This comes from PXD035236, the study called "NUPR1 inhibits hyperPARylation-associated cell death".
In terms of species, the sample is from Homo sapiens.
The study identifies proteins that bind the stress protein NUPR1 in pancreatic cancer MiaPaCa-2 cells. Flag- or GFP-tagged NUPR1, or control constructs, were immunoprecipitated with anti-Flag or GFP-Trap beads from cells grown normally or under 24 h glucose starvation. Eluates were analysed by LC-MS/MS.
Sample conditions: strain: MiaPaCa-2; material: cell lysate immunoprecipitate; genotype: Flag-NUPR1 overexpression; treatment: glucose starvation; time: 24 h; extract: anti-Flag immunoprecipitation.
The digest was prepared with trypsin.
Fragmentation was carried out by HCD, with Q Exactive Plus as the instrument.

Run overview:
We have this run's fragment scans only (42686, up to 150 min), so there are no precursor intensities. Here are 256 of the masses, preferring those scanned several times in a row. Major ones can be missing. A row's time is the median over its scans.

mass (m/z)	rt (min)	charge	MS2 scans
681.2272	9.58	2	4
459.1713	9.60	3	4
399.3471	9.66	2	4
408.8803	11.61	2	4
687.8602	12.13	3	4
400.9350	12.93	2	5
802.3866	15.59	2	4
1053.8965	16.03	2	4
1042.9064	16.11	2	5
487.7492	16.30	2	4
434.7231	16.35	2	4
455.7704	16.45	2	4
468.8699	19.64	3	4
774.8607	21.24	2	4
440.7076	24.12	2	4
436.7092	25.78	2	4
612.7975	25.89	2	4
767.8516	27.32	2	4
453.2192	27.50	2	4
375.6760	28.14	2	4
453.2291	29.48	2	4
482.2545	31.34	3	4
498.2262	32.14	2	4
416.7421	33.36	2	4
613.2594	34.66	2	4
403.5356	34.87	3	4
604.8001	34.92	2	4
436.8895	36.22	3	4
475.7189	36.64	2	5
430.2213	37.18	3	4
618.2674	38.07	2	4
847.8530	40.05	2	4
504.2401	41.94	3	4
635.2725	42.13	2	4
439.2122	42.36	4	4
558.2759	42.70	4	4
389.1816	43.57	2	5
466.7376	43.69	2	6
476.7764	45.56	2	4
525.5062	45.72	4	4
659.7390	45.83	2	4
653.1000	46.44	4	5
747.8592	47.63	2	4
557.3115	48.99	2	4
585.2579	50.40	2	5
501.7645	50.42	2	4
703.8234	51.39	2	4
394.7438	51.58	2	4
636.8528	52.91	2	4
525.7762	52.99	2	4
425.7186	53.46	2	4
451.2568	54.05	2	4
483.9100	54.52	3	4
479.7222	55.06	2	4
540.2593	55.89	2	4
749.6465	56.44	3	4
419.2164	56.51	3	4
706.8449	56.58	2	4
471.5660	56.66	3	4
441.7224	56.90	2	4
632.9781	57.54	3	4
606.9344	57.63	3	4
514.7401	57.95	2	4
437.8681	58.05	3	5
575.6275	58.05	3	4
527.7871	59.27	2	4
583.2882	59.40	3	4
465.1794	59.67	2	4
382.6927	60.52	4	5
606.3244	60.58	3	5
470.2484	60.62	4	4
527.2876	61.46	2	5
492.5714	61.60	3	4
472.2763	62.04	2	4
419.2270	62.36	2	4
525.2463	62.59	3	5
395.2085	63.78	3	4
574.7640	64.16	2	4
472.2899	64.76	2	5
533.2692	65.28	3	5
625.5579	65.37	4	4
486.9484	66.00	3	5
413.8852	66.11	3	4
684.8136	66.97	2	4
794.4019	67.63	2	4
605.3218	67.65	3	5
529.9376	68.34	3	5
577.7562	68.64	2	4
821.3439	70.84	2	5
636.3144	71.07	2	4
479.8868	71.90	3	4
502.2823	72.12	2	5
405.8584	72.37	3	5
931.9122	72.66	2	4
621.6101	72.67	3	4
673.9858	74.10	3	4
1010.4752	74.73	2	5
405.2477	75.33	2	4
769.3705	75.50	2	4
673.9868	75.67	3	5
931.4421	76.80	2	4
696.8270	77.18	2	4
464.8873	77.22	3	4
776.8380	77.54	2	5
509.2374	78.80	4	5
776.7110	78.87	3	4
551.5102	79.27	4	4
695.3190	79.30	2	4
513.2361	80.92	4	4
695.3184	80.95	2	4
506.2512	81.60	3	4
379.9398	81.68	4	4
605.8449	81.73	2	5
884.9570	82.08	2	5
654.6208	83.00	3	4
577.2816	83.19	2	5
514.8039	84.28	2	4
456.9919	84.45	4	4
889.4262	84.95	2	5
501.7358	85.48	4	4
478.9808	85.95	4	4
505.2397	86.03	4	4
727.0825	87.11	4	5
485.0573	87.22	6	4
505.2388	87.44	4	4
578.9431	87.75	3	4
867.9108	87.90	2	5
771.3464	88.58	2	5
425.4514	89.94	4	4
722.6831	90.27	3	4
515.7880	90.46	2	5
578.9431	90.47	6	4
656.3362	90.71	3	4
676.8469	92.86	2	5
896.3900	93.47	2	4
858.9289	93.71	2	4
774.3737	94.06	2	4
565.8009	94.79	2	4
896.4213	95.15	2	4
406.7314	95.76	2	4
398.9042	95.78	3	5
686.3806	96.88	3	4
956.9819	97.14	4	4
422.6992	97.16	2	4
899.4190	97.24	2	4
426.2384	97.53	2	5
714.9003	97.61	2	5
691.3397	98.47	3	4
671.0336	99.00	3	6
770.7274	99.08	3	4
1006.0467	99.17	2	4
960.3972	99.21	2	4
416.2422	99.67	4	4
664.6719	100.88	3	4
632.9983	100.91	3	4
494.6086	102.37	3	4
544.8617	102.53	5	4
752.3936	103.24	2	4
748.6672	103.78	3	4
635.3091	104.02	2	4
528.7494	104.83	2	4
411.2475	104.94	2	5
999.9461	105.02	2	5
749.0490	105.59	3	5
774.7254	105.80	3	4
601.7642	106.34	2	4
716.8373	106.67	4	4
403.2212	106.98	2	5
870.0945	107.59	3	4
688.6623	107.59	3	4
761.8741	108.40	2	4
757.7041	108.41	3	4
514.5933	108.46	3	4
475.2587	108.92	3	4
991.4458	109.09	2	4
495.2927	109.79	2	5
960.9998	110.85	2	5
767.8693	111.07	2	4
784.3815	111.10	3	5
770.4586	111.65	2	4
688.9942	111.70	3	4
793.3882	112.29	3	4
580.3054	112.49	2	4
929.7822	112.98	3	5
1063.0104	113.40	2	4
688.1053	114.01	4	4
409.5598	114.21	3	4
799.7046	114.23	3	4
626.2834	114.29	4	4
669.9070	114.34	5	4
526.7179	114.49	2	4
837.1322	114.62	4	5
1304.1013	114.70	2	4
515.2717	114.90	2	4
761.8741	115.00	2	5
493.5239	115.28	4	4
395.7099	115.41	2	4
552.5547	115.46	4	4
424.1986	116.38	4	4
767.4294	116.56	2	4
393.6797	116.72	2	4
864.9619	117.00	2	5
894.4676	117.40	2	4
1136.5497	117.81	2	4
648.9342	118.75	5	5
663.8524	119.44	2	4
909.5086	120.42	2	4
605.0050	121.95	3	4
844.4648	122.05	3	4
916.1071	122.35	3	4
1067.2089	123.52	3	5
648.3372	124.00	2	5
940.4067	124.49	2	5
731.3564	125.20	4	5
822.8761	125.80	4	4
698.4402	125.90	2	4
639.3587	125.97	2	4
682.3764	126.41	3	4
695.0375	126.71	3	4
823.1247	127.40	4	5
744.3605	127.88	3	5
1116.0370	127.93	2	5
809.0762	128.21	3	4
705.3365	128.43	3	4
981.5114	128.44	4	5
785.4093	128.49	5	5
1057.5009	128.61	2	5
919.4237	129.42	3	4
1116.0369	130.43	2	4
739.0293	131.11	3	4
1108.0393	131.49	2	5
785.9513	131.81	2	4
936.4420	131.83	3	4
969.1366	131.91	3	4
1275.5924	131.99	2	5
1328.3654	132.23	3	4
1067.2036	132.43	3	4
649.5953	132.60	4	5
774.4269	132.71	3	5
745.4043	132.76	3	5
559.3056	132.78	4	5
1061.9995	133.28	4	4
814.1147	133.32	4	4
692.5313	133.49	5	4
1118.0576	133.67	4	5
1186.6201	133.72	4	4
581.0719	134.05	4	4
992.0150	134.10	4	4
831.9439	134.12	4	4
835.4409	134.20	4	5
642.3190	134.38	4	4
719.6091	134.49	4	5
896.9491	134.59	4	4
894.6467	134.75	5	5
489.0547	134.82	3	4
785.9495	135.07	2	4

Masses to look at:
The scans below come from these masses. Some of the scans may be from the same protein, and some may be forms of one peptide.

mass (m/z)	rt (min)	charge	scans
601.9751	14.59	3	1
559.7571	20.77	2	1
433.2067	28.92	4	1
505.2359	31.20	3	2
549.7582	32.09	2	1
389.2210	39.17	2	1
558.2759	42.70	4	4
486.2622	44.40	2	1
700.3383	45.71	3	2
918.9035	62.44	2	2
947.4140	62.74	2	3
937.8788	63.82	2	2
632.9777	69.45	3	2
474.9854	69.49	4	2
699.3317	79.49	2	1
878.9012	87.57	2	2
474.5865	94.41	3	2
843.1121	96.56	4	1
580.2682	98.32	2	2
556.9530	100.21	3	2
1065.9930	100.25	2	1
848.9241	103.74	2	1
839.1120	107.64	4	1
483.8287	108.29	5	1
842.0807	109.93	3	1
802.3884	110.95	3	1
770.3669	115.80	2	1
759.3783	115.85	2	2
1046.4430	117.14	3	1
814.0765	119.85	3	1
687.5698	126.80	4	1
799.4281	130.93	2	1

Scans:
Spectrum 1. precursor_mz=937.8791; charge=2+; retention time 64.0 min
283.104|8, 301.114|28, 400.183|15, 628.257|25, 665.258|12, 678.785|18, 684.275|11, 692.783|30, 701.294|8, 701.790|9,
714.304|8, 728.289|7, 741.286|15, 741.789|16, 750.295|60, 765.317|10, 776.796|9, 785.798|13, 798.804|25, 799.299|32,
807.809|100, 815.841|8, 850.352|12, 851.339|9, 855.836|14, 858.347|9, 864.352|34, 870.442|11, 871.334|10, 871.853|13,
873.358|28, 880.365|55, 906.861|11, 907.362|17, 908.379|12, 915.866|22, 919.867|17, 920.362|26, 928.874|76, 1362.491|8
Possible identities:
1. DGQVINETSQHHDDLE, carrying a potassium ion in place of a proton (+37.956 Da) at an undetermined site (prob. 0.90)
Fragment annotation: y5 (628.257), y6 (765.317), y11 (1362.491), y15^2+ (880.365), b3 (301.114), b4 (400.183), b12^2+ (692.783), b13^2+ (750.295), b14^2+ (807.809), b15^2+ (864.352), y15-NH3^2+ (871.853), b3-H2O (283.104), b12-NH3^2+ (684.275), b13-H2O^2+ (741.286), b13-NH3^2+ (741.789), b14-H2O^2+ (798.804), b14-NH3^2+ (799.299), b15-NH3^2+ (855.836), precursor-H2O^2+ (928.874)

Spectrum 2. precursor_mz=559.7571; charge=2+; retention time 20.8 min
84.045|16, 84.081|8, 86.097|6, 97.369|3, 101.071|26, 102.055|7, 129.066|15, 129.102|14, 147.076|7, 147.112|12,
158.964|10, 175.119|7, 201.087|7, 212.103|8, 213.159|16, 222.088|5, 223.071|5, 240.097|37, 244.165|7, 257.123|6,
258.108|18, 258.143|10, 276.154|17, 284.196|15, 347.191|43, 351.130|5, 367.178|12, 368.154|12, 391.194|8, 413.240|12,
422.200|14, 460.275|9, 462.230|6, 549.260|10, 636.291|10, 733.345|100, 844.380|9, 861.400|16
Possible identities:
1. EQQPSSASER (prob. 0.99)
Fragment annotation: y1 (175.119), y3 (391.194), y4 (462.230), y5 (549.260), y6 (636.291), y7 (733.345), y7^2+ (367.178), y8 (861.400), b2 (258.108), y8-NH3 (844.380), y8-H2O^2+ (422.200), b2-H2O (240.097), b3-H2O (368.154), a1 (102.055), internal QQ (257.123), E-H2O immonium (84.045), Q immonium (101.071)

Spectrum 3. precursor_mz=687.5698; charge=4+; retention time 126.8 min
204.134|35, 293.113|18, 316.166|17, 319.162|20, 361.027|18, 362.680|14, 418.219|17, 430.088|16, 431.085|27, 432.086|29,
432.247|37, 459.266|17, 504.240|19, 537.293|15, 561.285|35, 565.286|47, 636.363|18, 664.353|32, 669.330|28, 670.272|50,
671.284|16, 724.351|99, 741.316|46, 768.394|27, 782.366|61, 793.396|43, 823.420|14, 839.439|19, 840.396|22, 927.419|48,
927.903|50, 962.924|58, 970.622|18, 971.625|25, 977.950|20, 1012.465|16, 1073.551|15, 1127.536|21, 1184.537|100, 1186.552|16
Possible identities:
1. RGFGFVEFEDPRDADDAVYELDGK (prob. 0.99)
Fragment annotation: y2 (204.134), y3 (319.162), y4 (432.247), y5 (561.285), y6 (724.351), y6^2+ (362.680), y7 (823.420), y14^2+ (782.366), y17^2+ (977.950), b4 (418.219), b5 (565.286), b6 (664.353), b7 (793.396), b10 (1184.537), b16^2+ (927.419), b17^2+ (962.924), b18^2+ (1012.465), a5 (537.293), a6 (636.363), internal YE (293.113)

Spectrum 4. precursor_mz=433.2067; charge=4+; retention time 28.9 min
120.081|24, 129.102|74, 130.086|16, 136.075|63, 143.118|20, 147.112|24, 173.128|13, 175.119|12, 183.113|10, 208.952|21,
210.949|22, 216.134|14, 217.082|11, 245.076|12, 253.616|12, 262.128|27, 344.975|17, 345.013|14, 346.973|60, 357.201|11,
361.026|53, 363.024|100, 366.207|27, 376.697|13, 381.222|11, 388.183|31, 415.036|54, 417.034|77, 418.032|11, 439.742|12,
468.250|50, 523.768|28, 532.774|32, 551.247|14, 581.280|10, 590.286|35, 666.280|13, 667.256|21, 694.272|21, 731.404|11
Possible identities:
1. SKGN[Deamidated]YDEGFGHRPHK (prob. 0.95)
Fragment annotation: y1 (147.112), y3 (381.222), y6 (731.404), y6^2+ (366.207), y7^2+ (439.742), y8^2+ (468.250), y9^2+ (532.774), y10^2+ (590.286), b2 (216.134), b4 (388.183), b5 (551.247), b6 (666.280), y1-H2O (129.102), y1-NH3 (130.086), y9-H2O^2+ (523.768), y10-H2O^2+ (581.280), F immonium (120.081), Y immonium (136.075)

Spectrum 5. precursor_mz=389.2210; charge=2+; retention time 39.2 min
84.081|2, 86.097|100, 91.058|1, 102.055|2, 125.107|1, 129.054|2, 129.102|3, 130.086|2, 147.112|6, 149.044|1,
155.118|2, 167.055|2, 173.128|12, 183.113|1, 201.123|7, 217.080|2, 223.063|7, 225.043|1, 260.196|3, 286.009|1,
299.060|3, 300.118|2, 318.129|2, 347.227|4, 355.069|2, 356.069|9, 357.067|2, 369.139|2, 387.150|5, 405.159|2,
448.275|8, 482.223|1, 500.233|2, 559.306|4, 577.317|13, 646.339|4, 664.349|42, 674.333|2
Possible identities:
1. LSETSIK (prob. 0.99)
Fragment annotation: y1 (147.112), y2 (260.196), y3 (347.227), y4 (448.275), y5 (577.317), y6 (664.349), b2 (201.123), y1-H2O (129.102), y1-NH3 (130.086), y5-H2O (559.306), y6-H2O (646.339), b2-H2O (183.113), b5-H2O (500.233), a2 (173.128), internal SE (217.080), internal SET-H2O (300.118), internal SET (318.129), internal SETS (405.159), K-NH3 immonium (84.081), L/I immonium (86.097), E immonium (102.055)

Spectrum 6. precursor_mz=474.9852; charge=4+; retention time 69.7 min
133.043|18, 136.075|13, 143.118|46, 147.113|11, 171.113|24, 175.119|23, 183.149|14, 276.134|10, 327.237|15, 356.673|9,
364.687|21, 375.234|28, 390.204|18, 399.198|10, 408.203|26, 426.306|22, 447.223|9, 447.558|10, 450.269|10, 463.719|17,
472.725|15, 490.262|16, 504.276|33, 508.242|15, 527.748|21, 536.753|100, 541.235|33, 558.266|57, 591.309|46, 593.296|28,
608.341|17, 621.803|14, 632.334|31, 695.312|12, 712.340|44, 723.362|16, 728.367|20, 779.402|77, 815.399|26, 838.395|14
Possible identities:
1. KWENPGLGAESHTDSLR (prob. 0.99)
Fragment annotation: y1 (175.119), y3 (375.234), y4 (490.262), y5 (591.309), y6 (728.367), y6^2+ (364.687), y7 (815.399), y7^2+ (408.203), y8^2+ (472.725), y9^2+ (508.242), y10^2+ (536.753), y11^2+ (593.296), y12^2+ (621.803), y13^3+ (447.223), b4 (558.266), b6 (712.340), b6^2+ (356.673), y7-H2O^2+ (399.198), y8-H2O^2+ (463.719), y10-H2O^2+ (527.748), b4-NH3 (541.235), b6-NH3 (695.312), internal GL-CO (143.118), internal GL (171.113), y13^3+ isotope (447.558)

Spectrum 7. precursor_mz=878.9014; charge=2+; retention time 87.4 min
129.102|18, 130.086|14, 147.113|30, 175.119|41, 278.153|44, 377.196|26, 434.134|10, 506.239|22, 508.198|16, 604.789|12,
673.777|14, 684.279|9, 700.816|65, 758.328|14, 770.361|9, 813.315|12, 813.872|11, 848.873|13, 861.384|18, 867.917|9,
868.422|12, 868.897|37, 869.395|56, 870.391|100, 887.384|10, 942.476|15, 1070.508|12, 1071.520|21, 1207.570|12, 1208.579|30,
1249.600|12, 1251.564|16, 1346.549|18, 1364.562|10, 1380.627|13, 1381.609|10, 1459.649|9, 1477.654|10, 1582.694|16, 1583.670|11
Possible identities:
1. LQDEIQNMKEEMAR + a sodium ion in place of a proton (+21.982 Da) (site open) (prob. 0.40)
Fragment annotation: y1 (175.119), y3 (377.196), y4 (506.239), y10 (1249.600), y12^2+ (758.328), b4 (508.198), b10 (1251.564), b13 (1582.694), precursor-NH3^2+ (870.391)

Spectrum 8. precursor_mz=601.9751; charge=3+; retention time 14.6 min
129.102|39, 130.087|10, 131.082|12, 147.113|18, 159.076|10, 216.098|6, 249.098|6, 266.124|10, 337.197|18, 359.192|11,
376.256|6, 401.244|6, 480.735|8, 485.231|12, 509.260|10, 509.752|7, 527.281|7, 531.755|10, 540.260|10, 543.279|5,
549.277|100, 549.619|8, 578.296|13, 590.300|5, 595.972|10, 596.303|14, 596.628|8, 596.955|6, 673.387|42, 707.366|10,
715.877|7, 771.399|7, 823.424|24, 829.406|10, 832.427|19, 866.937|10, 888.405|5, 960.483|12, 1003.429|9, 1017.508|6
Possible identities:
1. ASSQQEKEDKPAETKK (prob. 0.99)
Fragment annotation: y1 (147.113), y3 (376.256), y6 (673.387), y6^2+ (337.197), y7^2+ (401.244), y12^2+ (715.877), y14^2+ (823.424), y15^2+ (866.937), y15^3+ (578.296), b2 (159.076), b8 (888.405), b9 (1003.429), b15^2+ (829.406), y1-H2O (129.102), y1-NH3 (130.087), y12-NH3^2+ (707.366), y13-NH3^2+ (771.399), a2 (131.082), precursor-H2O^3+ (595.972), precursor-NH3^3+ (596.303), internal SQ (216.098), internal ETK (359.192), internal PAETK (527.281)

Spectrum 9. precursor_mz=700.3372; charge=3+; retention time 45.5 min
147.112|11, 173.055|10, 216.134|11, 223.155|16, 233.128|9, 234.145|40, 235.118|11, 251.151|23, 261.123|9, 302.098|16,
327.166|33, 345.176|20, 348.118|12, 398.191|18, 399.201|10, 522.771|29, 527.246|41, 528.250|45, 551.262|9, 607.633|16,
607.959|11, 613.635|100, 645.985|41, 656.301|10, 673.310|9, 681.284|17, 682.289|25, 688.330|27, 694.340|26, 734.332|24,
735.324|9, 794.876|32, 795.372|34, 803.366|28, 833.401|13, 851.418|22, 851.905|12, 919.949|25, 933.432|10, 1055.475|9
Possible identities:
1. YPHIKDGEDLKDHSTESK (prob. 0.99)
Fragment annotation: y1 (147.112), y2 (234.145), y5 (551.262), y6 (688.330), y7 (803.366), y9^2+ (522.771), y12^2+ (673.310), y14^2+ (794.876), y15^2+ (851.418), y16^2+ (919.949), y16^3+ (613.635), y17^3+ (645.985), b2 (261.123), b9 (1055.475), b9^2+ (528.250), b16^2+ (933.432), y2-H2O (216.134), y3-H2O (345.176), a2 (233.128), precursor-H2O^3+ (694.340), internal DG (173.055), internal HI-CO (223.155), internal PH (235.118), internal HI (251.151), internal DGE (302.098), y14^2+ isotope (795.372)

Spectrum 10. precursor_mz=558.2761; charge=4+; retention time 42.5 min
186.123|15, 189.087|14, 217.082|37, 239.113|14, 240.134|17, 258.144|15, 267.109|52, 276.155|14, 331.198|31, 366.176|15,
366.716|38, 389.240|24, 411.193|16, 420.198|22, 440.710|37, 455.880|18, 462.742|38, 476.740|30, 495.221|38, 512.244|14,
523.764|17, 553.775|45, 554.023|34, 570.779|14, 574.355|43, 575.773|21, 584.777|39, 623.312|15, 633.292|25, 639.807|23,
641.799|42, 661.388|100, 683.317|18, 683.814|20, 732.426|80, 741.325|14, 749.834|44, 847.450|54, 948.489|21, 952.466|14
Possible identities:
1. HEVEKSEISENTDASGKIEK (prob. 0.99)
Fragment annotation: y2 (276.155), y3 (389.240), y5 (574.355), y6 (661.388), y6^2+ (331.198), y7 (732.426), y7^2+ (366.716), y8 (847.450), y9 (948.489), y12^2+ (639.807), b2 (267.109), b3 (366.176), b4 (495.221), b5 (623.312), b7^2+ (420.198), b8 (952.466), b8^2+ (476.740), b10^2+ (584.777), b11^2+ (641.799), b13^2+ (749.834), y2-H2O (258.144), b7-H2O^2+ (411.193), b10-H2O^2+ (575.773), b11-NH3^2+ (633.292), b12-H2O^2+ (683.317), b12-NH3^2+ (683.814), b13-NH3^2+ (741.325), a2 (239.113), precursor-H2O^4+ (553.775), precursor-NH3^4+ (554.023), internal GK (186.123), internal SE-CO (189.087), internal SE (217.082)

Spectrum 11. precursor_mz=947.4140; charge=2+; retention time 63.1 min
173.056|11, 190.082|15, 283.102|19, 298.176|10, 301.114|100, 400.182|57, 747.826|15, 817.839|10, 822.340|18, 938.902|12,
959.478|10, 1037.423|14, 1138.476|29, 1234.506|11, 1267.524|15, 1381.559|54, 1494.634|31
Possible identities:
1. DGQVINETSQH[Carbamidomethyl]HDDLE (prob. 0.20)
2. DGQVINETSQHH[Carbamidomethyl]DDLE (prob. 0.20)
3. DGQVINETSQHHD[Carbamidomethyl]DLE (prob. 0.15)
4. DGQVINETSQHHDD[Carbamidomethyl]LE (prob. 0.15)
These differ only in where the modification sits.
Fragment annotation, taking the likeliest candidate: y6 (822.340), y8 (1037.423), y9 (1138.476), y10 (1267.524), y11 (1381.559), y12 (1494.634), y12^2+ (747.826), b2 (173.056), b3 (301.114), b4 (400.182), b3-H2O (283.102), precursor-NH3^2+ (938.902)

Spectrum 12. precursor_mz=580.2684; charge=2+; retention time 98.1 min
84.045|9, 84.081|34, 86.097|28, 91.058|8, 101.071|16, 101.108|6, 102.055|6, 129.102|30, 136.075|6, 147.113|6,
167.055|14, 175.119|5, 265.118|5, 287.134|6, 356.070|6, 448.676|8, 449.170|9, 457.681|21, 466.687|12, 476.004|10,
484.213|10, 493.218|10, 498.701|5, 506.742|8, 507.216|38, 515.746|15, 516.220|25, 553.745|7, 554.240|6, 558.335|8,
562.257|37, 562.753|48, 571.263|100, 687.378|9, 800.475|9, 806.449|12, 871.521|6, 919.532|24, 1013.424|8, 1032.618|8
Possible identities: unidentified

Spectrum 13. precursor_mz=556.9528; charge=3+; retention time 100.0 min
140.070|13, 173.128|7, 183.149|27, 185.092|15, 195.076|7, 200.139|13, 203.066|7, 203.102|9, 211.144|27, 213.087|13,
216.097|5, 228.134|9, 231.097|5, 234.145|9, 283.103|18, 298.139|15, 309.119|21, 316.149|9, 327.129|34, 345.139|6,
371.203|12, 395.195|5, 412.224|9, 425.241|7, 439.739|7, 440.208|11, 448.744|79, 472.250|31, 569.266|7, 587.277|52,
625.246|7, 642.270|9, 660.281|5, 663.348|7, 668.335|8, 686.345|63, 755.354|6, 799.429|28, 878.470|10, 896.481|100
Possible identities:
1. ETNLDSLPLVDTHSK (prob. 0.99)
Fragment annotation: y2 (234.145), y3 (371.203), y4 (472.250), y5 (587.277), y6 (686.345), y7 (799.429), y8 (896.481), y8^2+ (448.744), b2 (231.097), b3 (345.139), b6 (660.281), y5-H2O (569.266), y6-H2O (668.335), y8-H2O (878.470), y8-H2O^2+ (439.739), b2-H2O (213.087), b3-H2O (327.129), b4-H2O (440.208), b6-H2O (642.270), b7-H2O (755.354), a2 (203.102), internal LP-CO (183.149), internal NL-CO (200.139), internal DS (203.066), internal LP (211.144), internal TN (216.097), internal NL (228.134), internal LDS-H2O (298.139), internal LDS (316.149), internal PLVD (425.241), internal PLVDTH (663.348)

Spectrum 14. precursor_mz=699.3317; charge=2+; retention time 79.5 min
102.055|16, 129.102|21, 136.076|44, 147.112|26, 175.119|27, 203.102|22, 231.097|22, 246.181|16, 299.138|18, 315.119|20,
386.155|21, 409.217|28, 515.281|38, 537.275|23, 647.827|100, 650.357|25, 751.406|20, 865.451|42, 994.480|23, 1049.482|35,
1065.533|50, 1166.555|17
Possible identities: unidentified

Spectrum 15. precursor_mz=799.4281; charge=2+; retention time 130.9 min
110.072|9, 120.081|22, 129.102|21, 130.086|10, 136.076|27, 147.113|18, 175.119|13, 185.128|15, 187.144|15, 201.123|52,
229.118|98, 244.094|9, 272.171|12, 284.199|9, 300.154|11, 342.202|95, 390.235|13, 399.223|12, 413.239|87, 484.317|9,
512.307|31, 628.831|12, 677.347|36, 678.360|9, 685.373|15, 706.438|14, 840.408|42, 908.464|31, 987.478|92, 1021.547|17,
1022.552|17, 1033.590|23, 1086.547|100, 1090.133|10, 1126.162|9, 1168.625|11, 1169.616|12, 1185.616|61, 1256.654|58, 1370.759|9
Possible identities:
1. DLLAVVFYGTEKDK (prob. 0.99)
Fragment annotation: y1 (147.113), y3 (390.235), y6 (677.347), y7 (840.408), y8 (987.478), y9 (1086.547), y10 (1185.616), y11 (1256.654), y11^2+ (628.831), y12^2+ (685.373), b2 (229.118), b3 (342.202), b4 (413.239), b5 (512.307), y1-H2O (129.102), y1-NH3 (130.086), a2 (201.123), a5 (484.317), internal LA (185.128), internal LAV (284.199), F immonium (120.081), Y immonium (136.076)

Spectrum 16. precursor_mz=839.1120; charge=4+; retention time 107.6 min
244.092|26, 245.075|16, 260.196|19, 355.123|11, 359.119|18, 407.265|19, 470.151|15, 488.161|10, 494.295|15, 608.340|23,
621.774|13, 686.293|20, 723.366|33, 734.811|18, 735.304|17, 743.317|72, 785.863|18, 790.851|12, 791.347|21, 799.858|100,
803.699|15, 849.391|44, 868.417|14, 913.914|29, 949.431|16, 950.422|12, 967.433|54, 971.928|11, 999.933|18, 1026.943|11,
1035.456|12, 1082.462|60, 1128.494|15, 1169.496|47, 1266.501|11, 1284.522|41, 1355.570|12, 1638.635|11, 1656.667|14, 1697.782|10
Possible identities:
1. SKEGHSLEMENENLVEN[Deamidated]GADSDEDDNSFLK (prob. 0.95)
Fragment annotation: y2 (260.196), y3 (407.265), y4 (494.295), y5 (608.340), y6 (723.366), y8 (967.433), y9 (1082.462), y10 (1169.496), y11 (1284.522), y12 (1355.570), b8 (868.417), b10 (1128.494), b11^2+ (621.774), b12^2+ (686.293), b13^2+ (743.317), b14^2+ (799.858), b15 (1697.782), b15^2+ (849.391), b16^2+ (913.914), b18^2+ (999.933), b19^2+ (1035.456), y8-H2O (949.431), y11-H2O (1266.501), y15-H2O (1638.635), b13-NH3^2+ (734.811), b14-H2O^2+ (790.851), b14-NH3^2+ (791.347), b19-NH3^2+ (1026.943), internal EN (244.092), internal EN[Deamidated] (245.075), internal N[Deamidated]GAD (359.119)

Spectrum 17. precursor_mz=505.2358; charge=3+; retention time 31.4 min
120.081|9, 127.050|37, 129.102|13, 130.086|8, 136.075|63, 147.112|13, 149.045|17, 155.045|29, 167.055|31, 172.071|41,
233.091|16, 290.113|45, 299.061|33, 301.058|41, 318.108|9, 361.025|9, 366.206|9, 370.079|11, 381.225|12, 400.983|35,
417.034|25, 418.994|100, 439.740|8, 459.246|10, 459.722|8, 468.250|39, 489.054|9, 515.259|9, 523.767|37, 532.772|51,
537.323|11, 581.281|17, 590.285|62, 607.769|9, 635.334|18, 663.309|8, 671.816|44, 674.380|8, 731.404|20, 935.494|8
Against scan 4, the neutral mass is about 216.11 Da lighter. The peaks in common include scan 4's y1, y3, y6, y6^2+, y7^2+, y8^2+, y9^2+ and y10^2+. Shifted by that mass: that scan's b4 to 172.071 (b2 here).
Possible identities:
1. GNYDEGFGHRPHK (prob. 0.99)
Fragment annotation: y1 (147.112), y3 (381.225), y4 (537.323), y5 (674.380), y6 (731.404), y6^2+ (366.206), y7^2+ (439.740), y8 (935.494), y8^2+ (468.250), y9^2+ (532.772), y10^2+ (590.285), y11^2+ (671.816), b2 (172.071), y1-H2O (129.102), y1-NH3 (130.086), y9-H2O^2+ (523.767), y10-H2O^2+ (581.281), y11-NH3^2+ (663.309), b2-NH3 (155.045), b3-NH3 (318.108), F immonium (120.081), Y immonium (136.075)

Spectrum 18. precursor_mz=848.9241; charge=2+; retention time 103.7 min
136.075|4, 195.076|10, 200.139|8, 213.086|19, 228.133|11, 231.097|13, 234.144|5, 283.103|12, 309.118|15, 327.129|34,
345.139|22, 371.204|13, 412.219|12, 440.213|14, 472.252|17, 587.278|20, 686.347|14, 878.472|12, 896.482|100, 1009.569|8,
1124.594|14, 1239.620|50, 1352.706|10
Compared with scan 13, the neutral mass is about 28.00 Da heavier. The peaks in common include scan 13's b2, b3, y2, y3, y4, y5, y6 and y8.
Possible identities:
1. ETNLDS[Formyl]LPLVDTHSK (prob. 0.90)
Fragment annotation: y2 (234.144), y3 (371.204), y4 (472.252), y5 (587.278), y6 (686.347), y8 (896.482), y9 (1009.569), y10 (1124.594), y11 (1239.620), y12 (1352.706), b2 (231.097), b3 (345.139), y8-H2O (878.472), b2-H2O (213.086), b3-H2O (327.129), b4-H2O (440.213), internal NL-CO (200.139), internal NL (228.133)

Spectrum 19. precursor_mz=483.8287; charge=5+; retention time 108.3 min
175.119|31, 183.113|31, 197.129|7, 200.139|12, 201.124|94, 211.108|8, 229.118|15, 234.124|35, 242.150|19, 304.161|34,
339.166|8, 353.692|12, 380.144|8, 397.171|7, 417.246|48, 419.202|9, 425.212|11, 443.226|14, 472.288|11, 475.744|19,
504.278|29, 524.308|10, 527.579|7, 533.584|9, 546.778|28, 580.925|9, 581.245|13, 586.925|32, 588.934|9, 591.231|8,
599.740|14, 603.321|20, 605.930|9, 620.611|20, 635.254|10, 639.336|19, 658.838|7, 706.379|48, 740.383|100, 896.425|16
Possible identities:
1. QVQSLTC[Carbamidomethyl]EVDALKGTNESLER and a calcium ion in place of two protons (+37.947 Da), position not fixed by the fragments (prob. 0.40)
Fragment annotation: y1 (175.119), y2 (304.161), y3 (417.246), y4 (504.278), y14^3+ (533.584), y15^3+ (586.925), y16^3+ (620.611), b4 (443.226), b2-NH3 (211.108), b3-NH3 (339.166), b4-H2O (425.212), a2 (200.139)

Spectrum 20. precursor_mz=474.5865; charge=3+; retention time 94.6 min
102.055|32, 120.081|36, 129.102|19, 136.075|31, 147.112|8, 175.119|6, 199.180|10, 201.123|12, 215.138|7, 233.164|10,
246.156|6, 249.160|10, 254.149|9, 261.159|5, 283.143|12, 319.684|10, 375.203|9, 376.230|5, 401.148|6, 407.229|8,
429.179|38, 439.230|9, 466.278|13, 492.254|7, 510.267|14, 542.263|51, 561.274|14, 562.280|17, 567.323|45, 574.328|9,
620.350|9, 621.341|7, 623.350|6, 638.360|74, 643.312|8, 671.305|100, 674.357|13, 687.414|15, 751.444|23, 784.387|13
Possible identities:
1. M[Oxidation]ALD[Dehydrated]IEIATYRK (prob. 0.80)
Fragment annotation: y1 (147.112), y3 (466.278), y4 (567.323), y5 (638.360), y5^2+ (319.684), y6 (751.444), y6^2+ (376.230), b4 (429.179), b5 (542.263), b6 (671.305), b7 (784.387), y1-H2O (129.102), y5-H2O (620.350), a6 (643.312), internal ATYR (492.254), E immonium (102.055), Y immonium (136.075)

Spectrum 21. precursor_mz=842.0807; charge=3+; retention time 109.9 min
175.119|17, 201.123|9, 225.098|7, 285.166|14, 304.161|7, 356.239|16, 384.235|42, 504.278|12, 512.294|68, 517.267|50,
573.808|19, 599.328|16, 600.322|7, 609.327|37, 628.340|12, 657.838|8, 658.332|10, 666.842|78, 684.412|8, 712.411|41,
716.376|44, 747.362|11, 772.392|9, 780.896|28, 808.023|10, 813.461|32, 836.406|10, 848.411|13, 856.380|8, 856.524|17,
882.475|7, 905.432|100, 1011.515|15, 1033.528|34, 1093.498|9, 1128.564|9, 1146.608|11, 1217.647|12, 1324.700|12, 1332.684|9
Possible identities:
1. RQVQSLTC[Trioxidation]EVDALKGTNESLER (prob. 0.90)
Fragment annotation: y1 (175.119), y2 (304.161), y4 (504.278), y6 (747.362), y7 (848.411), y8 (905.432), y9 (1033.528), y9^2+ (517.267), y10 (1146.608), y10^2+ (573.808), y11 (1217.647), y11^2+ (609.327), y12 (1332.684), y12^2+ (666.842), y13^2+ (716.376), y14^2+ (780.896), b2 (285.166), b3 (384.235), b4 (512.294), b5 (599.328), b6 (712.411), b7 (813.461), b9 (1093.498), y11-H2O^2+ (600.322), y12-H2O^2+ (657.838), y12-NH3^2+ (658.332), y14-NH3^2+ (772.392), a3 (356.239), a6 (684.412), precursor-NH3^3+ (836.406), internal SL (201.123)

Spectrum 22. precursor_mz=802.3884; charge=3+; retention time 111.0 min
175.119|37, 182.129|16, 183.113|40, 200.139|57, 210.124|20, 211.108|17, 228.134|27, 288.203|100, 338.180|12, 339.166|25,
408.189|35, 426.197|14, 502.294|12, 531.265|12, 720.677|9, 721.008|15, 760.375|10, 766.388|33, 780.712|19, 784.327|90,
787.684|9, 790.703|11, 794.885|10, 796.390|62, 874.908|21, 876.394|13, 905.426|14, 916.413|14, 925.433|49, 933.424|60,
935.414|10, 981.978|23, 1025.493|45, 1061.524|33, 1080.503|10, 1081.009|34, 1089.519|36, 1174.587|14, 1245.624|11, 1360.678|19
Possible identities:
1. QVQSLTC[Carbamidomethyl]EVDALKGTNES[Formyl]LER (prob. 0.70)
2. QVQSLTC[Carbamidomethyl]EVDALKGT[Formyl]NESLER (prob. 0.20)
These differ only in where the modification sits.
Fragment annotation, taking the likeliest candidate: y1 (175.119), y7 (876.394), y8 (933.424), y9 (1061.524), y9^2+ (531.265), y12 (1360.678), y14^2+ (794.885), y15^2+ (874.908), y16^2+ (925.433), y17^2+ (981.978), y18^2+ (1025.493), y19^2+ (1089.519), b2 (228.134), y8-NH3 (916.413), y19-H2O^2+ (1080.503), y19-NH3^2+ (1081.009), b2-H2O (210.124), b2-NH3 (211.108), b3-H2O (338.180), b3-NH3 (339.166), b4-NH3 (426.197), a2 (200.139), precursor-H2O^3+ (796.390)

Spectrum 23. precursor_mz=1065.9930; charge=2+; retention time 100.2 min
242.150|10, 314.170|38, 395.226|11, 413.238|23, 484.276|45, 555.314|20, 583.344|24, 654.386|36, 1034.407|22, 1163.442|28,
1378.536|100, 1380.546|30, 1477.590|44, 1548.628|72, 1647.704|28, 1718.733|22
Possible identities:
1. ELAVAVAVSQENDEENEER (prob. 0.90)
Fragment annotation: y8 (1034.407), y9 (1163.442), y11 (1378.536), y12 (1477.590), y13 (1548.628), y14 (1647.704), y15 (1718.733), b3 (314.170), b4 (413.238), b5 (484.276), b6 (583.344), b7 (654.386), b4-H2O (395.226), internal AVA (242.150)

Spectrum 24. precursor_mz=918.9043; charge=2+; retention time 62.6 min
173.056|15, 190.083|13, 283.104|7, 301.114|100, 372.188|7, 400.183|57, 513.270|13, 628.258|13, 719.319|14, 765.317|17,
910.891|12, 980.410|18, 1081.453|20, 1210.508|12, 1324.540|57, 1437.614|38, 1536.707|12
Relative to scan 1, this peptide measures about 37.95 Da lighter. The peaks in common include scan 1's b3, b4, y5 and y6. Moved by the same mass: that scan's y11 to 1324.540.
Possible identities:
1. DGQVINETSQHHDDLE (prob. 0.99)
Fragment annotation: y5 (628.258), y6 (765.317), y8 (980.410), y9 (1081.453), y10 (1210.508), y11 (1324.540), y12 (1437.614), y12^2+ (719.319), y13 (1536.707), b2 (173.056), b3 (301.114), b4 (400.183), b5 (513.270), b3-H2O (283.104), a4 (372.188)

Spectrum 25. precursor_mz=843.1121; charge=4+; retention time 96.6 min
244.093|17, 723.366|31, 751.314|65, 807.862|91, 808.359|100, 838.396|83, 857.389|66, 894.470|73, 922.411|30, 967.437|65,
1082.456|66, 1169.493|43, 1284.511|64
Against scan 16, the neutral mass is about 16.00 Da heavier. Shared peaks include scan 16's y6, y8, y9, y10 and y11. Shifted by that mass, divided by the ion's charge: that scan's b13^2+ to 751.314, b14^2+ to 807.862, b15^2+ to 857.389.
Possible identities:
1. SKEGHSLEM[Oxidation]ENENLVEN[Deamidated]GADSDEDDNSFLK (prob. 0.60)
2. SKEGHSLEM[Oxidation]ENENLVENGADSDEDDNSFLK at M+1 (prob. 0.25)
Either deamidation, or the instrument picked a heavier isotope.
Fragment annotation, taking the likeliest candidate: y6 (723.366), y7 (838.396), y8 (967.437), y9 (1082.456), y10 (1169.493), y11 (1284.511), b13^2+ (751.314), b14^2+ (807.862), b15^2+ (857.389), internal EN (244.093), b14^2+ isotope (808.359)

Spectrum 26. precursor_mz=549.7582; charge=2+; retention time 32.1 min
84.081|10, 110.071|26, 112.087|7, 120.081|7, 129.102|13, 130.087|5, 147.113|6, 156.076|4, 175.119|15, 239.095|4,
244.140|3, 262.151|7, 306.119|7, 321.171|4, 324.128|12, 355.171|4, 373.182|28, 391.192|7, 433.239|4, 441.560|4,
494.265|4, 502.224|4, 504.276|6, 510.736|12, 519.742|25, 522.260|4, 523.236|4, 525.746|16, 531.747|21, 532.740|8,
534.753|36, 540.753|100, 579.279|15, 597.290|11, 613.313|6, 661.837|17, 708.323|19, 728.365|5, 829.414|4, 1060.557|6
Possible identities:
1. KLLEGEESR, carrying a calcium ion in place of two protons (+37.947 Da) at an undetermined site (prob. 0.90)
Fragment annotation: y1 (175.119), y2 (262.151), y3 (391.192), b4 (522.260), b5 (579.279), b6 (708.323), y2-H2O (244.140), y3-H2O (373.182), y4-H2O (502.224), a4 (494.265), precursor-H2O^2+ (540.753), K-NH3 immonium (84.081), R-NH3 immonium (112.087)

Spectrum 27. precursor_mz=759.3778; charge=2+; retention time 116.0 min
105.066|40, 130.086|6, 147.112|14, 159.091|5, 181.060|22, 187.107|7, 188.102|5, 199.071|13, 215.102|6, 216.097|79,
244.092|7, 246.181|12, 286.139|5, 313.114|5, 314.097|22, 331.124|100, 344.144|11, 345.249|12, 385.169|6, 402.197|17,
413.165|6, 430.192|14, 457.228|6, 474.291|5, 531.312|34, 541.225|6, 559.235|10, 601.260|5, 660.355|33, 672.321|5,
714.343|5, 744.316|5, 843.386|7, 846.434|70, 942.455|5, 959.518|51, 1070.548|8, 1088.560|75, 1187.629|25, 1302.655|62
Possible identities:
1. SQDVELWEGEVVK (prob. 0.99)
Fragment annotation: y1 (147.112), y2 (246.181), y3 (345.249), y4 (474.291), y5 (531.312), y6 (660.355), y7 (846.434), y8 (959.518), y9 (1088.560), y10 (1187.629), y11 (1302.655), b2 (216.097), b3 (331.124), b4 (430.192), b5 (559.235), b6 (672.321), y1-NH3 (130.086), y9-H2O (1070.548), b2-NH3 (199.071), b3-H2O (313.114), b3-NH3 (314.097), b4-NH3 (413.165), b5-H2O (541.225), a2 (188.102), a4 (402.197), internal DV-CO (187.107), internal DV (215.102), internal QD (244.092), internal GEV (286.139), internal DVE (344.144), internal DVEL (457.228), W immonium (159.091)

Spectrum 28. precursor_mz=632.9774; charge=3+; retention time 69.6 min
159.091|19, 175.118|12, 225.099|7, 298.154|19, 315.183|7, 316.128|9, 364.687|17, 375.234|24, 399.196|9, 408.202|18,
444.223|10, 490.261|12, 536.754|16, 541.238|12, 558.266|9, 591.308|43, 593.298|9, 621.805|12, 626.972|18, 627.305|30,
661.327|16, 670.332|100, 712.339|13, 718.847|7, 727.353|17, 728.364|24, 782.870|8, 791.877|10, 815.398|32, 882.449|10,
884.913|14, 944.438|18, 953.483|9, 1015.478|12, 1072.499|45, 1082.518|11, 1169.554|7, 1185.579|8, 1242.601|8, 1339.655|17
The same neutral mass as scan 6, at another charge and at about the same time. Recurring here: that scan's y5, y6, y6^2+, y7, y7^2+, y10^2+, y11^2+ and y12^2+.
Possible identities:
1. KWENPGLGAESHTDSLR (prob. 0.99)
Fragment annotation: y1 (175.118), y3 (375.234), y4 (490.261), y5 (591.308), y6 (728.364), y6^2+ (364.687), y7 (815.398), y7^2+ (408.202), y8 (944.438), y9 (1015.478), y10 (1072.499), y10^2+ (536.754), y11 (1185.579), y11^2+ (593.298), y12 (1242.601), y12^2+ (621.805), y13 (1339.655), y13^2+ (670.332), y14^2+ (727.353), y15^2+ (791.877), y16^2+ (884.913), b2 (315.183), b3 (444.223), b4 (558.266), b6 (712.339), b8 (882.449), b9 (953.483), b10 (1082.518), b11 (1169.554), y7-H2O^2+ (399.196), y13-H2O^2+ (661.327), y15-H2O^2+ (782.870), b2-NH3 (298.154), b4-NH3 (541.238), precursor-H2O^3+ (626.972), precursor-NH3^3+ (627.305), internal SH (225.099), internal WE (316.128), W immonium (159.091)

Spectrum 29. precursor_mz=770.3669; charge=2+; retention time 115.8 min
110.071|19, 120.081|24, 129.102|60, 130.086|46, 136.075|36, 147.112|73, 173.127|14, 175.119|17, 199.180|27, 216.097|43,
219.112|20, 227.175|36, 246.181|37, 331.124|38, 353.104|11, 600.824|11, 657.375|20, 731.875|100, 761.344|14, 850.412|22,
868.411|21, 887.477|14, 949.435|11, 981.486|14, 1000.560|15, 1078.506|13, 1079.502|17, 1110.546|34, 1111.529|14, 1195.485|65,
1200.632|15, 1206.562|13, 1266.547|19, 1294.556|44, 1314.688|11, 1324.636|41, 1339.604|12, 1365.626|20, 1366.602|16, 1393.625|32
Compared with scan 27, this peptide measures about 21.98 Da heavier. Recurring here: that scan's b2, b3, y1 and y2. Shifted by that mass: scan 27's y7 to 868.411, y9 to 1110.546, y11 to 1324.636.
Possible identities:
1. SQDVELWEGEVVK plus a sodium ion in place of a proton (+21.982 Da), site not determined (prob. 0.90)
Fragment annotation: y1 (147.112), y2 (246.181), y7 (868.411), y9 (1110.546), y11 (1324.636), b2 (216.097), b3 (331.124), b10 (1195.485), b11 (1294.556), b12 (1393.625), y1-H2O (129.102), y1-NH3 (130.086), y7-H2O (850.412), a12 (1365.626)

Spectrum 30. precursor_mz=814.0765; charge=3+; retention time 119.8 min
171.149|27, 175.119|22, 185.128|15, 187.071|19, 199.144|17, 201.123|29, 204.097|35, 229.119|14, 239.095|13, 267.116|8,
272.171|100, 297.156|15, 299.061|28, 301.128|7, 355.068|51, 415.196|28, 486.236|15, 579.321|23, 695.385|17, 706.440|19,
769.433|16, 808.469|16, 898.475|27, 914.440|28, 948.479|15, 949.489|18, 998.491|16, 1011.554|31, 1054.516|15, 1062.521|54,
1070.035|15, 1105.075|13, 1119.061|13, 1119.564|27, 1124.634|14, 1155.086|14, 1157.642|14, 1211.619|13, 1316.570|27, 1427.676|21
Possible identities:
1. DLWASKNENEEILERPAQLAN (prob. 0.99)
Fragment annotation: y2 (204.097), y7 (769.433), y8 (898.475), y9 (1011.554), y10 (1124.634), b2 (229.119), b3 (415.196), b4 (486.236), b11 (1316.570), b15^2+ (914.440), b17^2+ (998.491), b18^2+ (1062.521), b19^2+ (1119.061), y2-NH3 (187.071), a2 (201.123), internal LA (185.128), internal PAQ (297.156), b19^2+ isotope (1119.564)

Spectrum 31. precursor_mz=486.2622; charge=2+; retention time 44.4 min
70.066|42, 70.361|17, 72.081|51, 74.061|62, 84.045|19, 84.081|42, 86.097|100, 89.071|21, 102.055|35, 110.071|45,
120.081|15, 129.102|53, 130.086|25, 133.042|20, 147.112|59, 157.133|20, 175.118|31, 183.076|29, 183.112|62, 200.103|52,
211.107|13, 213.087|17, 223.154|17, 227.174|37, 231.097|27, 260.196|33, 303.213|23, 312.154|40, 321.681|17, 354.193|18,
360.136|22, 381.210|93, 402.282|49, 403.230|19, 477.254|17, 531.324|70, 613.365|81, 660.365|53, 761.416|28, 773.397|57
Possible identities:
1. [Gln->pyro-Glu]-QVTEEVRK (prob. 0.99)
Fragment annotation: y1 (147.112), y2 (303.213), y3 (402.282), y4 (531.324), y5 (660.365), y6 (761.416), y6^2+ (381.210), b2 (211.107), b3 (312.154), y1-H2O (129.102), y1-NH3 (130.086), y5-H2O^2+ (321.681), a1 (84.045), a2 (183.112), precursor-H2O^2+ (477.254), internal TE-H2O (213.087), internal TE (231.097), V immonium (72.081), T immonium (74.061), K-NH3 immonium (84.081), E immonium (102.055)
Likely interfering peptide: AQC[Carbamidomethyl]PIVER (2+, m/z 486.75): y1 (175.118), b2 (200.103), b3 (360.136), y3 (403.230), y5 (613.365), y6 (773.397)

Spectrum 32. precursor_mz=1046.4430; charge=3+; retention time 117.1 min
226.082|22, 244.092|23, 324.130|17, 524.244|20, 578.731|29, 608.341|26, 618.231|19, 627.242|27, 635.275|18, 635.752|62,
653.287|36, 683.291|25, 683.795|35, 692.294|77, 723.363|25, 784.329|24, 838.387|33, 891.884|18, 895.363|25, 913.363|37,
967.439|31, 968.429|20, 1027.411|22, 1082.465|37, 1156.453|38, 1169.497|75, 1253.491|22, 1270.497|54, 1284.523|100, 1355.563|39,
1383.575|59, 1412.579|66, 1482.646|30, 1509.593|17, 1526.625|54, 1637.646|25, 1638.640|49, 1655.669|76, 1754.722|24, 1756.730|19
Against scan 16, the neutral mass is about 216.11 Da lighter. The peaks in common include that scan's y5, y6, y8, y9, y10, y11 and y12. Shifted by that mass, divided by the ion's charge: scan 16's b18^2+ to 891.884 (b16^2+ here).
Possible identities:
1. EGHSLEMENENLVENGADSDEDDNSFLK (prob. 0.99)
Fragment annotation: y5 (608.341), y6 (723.363), y7 (838.387), y8 (967.439), y9 (1082.465), y10 (1169.497), y11 (1284.523), y12 (1355.563), y13 (1412.579), y14 (1526.625), y15 (1655.669), y16 (1754.722), b3 (324.130), b5 (524.244), b6 (653.287), b7 (784.329), b8 (913.363), b9 (1027.411), b10 (1156.453), b10^2+ (578.731), b11 (1270.497), b11^2+ (635.752), b12 (1383.575), b12^2+ (692.294), b13 (1482.646), b16^2+ (891.884), y14-NH3 (1509.593), y15-H2O (1637.646), y15-NH3 (1638.640), b6-H2O (635.275), b8-H2O (895.363), b11-NH3^2+ (627.242), b12-H2O^2+ (683.291), internal EN-H2O (226.082), internal EN (244.092), b12-H2O^2+ isotope (683.795)

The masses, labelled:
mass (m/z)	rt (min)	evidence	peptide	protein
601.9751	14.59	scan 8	ASSQQEKEDKPAETKK	LIMA1
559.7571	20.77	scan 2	EQQPSSASER	TPR
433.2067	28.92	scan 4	SKGN[Deamidated]YDEGFGHRPHK	LIMA1
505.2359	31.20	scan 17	GNYDEGFGHRPHK	LIMA1
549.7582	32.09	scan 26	KLLEGEESR with a calcium ion in place of two protons (+37.947 Da) (unlocalised)	VIM (or a close relative)
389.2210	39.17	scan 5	LSETSIK	LIMA1
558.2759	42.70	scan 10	HEVEKSEISENTDASGKIEK	LIMA1
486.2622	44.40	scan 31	[Gln->pyro-Glu]-QVTEEVRK	TPR
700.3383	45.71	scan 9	YPHIKDGEDLKDHSTESK	LIMA1
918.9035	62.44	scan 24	DGQVINETSQHHDDLE	VIM
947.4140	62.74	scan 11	DGQVINETSQH[Carbamidomethyl]HDDLE (only a guess)	VIM, if the peptide is right
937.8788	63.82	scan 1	DGQVINETSQHHDDLE with a potassium ion in place of a proton (+37.956 Da); the site is not settled	VIM
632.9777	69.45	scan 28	KWENPGLGAESHTDSLR	LIMA1
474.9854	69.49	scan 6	KWENPGLGAESHTDSLR	LIMA1
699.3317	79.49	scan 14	not assigned	-
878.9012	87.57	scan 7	LQDEIQNMKEEMAR with a sodium ion in place of a proton (+21.982 Da) (unlocalised) (only a guess)	VIM, if the peptide is right
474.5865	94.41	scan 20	M[Oxidation]ALD[Dehydrated]IEIATYRK (uncertain)	VIM (or a close relative), if the peptide is right
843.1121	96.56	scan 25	SKEGHSLEM[Oxidation]ENENLVEN[Deamidated]GADSDEDDNSFLK (uncertain)	LIMA1
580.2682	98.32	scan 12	not assigned	-
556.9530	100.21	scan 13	ETNLDSLPLVDTHSK	VIM
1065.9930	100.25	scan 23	ELAVAVAVSQENDEENEER	PPWD1
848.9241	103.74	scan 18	ETNLDS[Formyl]LPLVDTHSK	VIM
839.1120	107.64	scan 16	SKEGHSLEMENENLVEN[Deamidated]GADSDEDDNSFLK	LIMA1
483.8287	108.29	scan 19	QVQSLTC[Carbamidomethyl]EVDALKGTNESLER, carrying a calcium ion in place of two protons (+37.947 Da) at an undetermined site (only a guess)	VIM, if the peptide is right
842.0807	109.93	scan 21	RQVQSLTC[Trioxidation]EVDALKGTNESLER	VIM
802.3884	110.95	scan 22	QVQSLTC[Carbamidomethyl]EVDALKGTNES[Formyl]LER (site uncertain)	VIM
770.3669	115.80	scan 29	SQDVELWEGEVVK plus a sodium ion in place of a proton (+21.982 Da), site not determined	LIMA1
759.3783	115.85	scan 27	SQDVELWEGEVVK	LIMA1
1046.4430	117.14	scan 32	EGHSLEMENENLVENGADSDEDDNSFLK	LIMA1
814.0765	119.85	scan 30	DLWASKNENEEILERPAQLAN	LIMA1
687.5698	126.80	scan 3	RGFGFVEFEDPRDADDAVYELDGK	SRSF5
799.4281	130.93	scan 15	DLLAVVFYGTEKDK	XRCC6

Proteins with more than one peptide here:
- Scans 1, 13, 18, 21, 22, 24 and 26: 5 peptides of Vimentin (VIM, P08670). These scans cover residues 321-342, 402-410, 425-439 and 451-466 of its 466 residues. 1 of the peptides could also come from a close relative. Scans 7, 11, 19 and 20 may belong here too.
- Scans 2 and 31: 2 peptides of Nucleoprotein TPR (TPR, P12270). These scans cover residues 981-988 and 2056-2065 of its 2363 residues.
- Scans 4, 5, 6, 8, 9, 10, 16, 17, 25, 27, 28, 29, 30 and 32: 11 peptides of LIM domain and actin-binding protein 1 (LIMA1, Q9UHB6). These scans cover residues 75-91, 142-159, 170-189, 262-268, 448-483, 512-527, 666-695 and 726-738 of its 759 residues.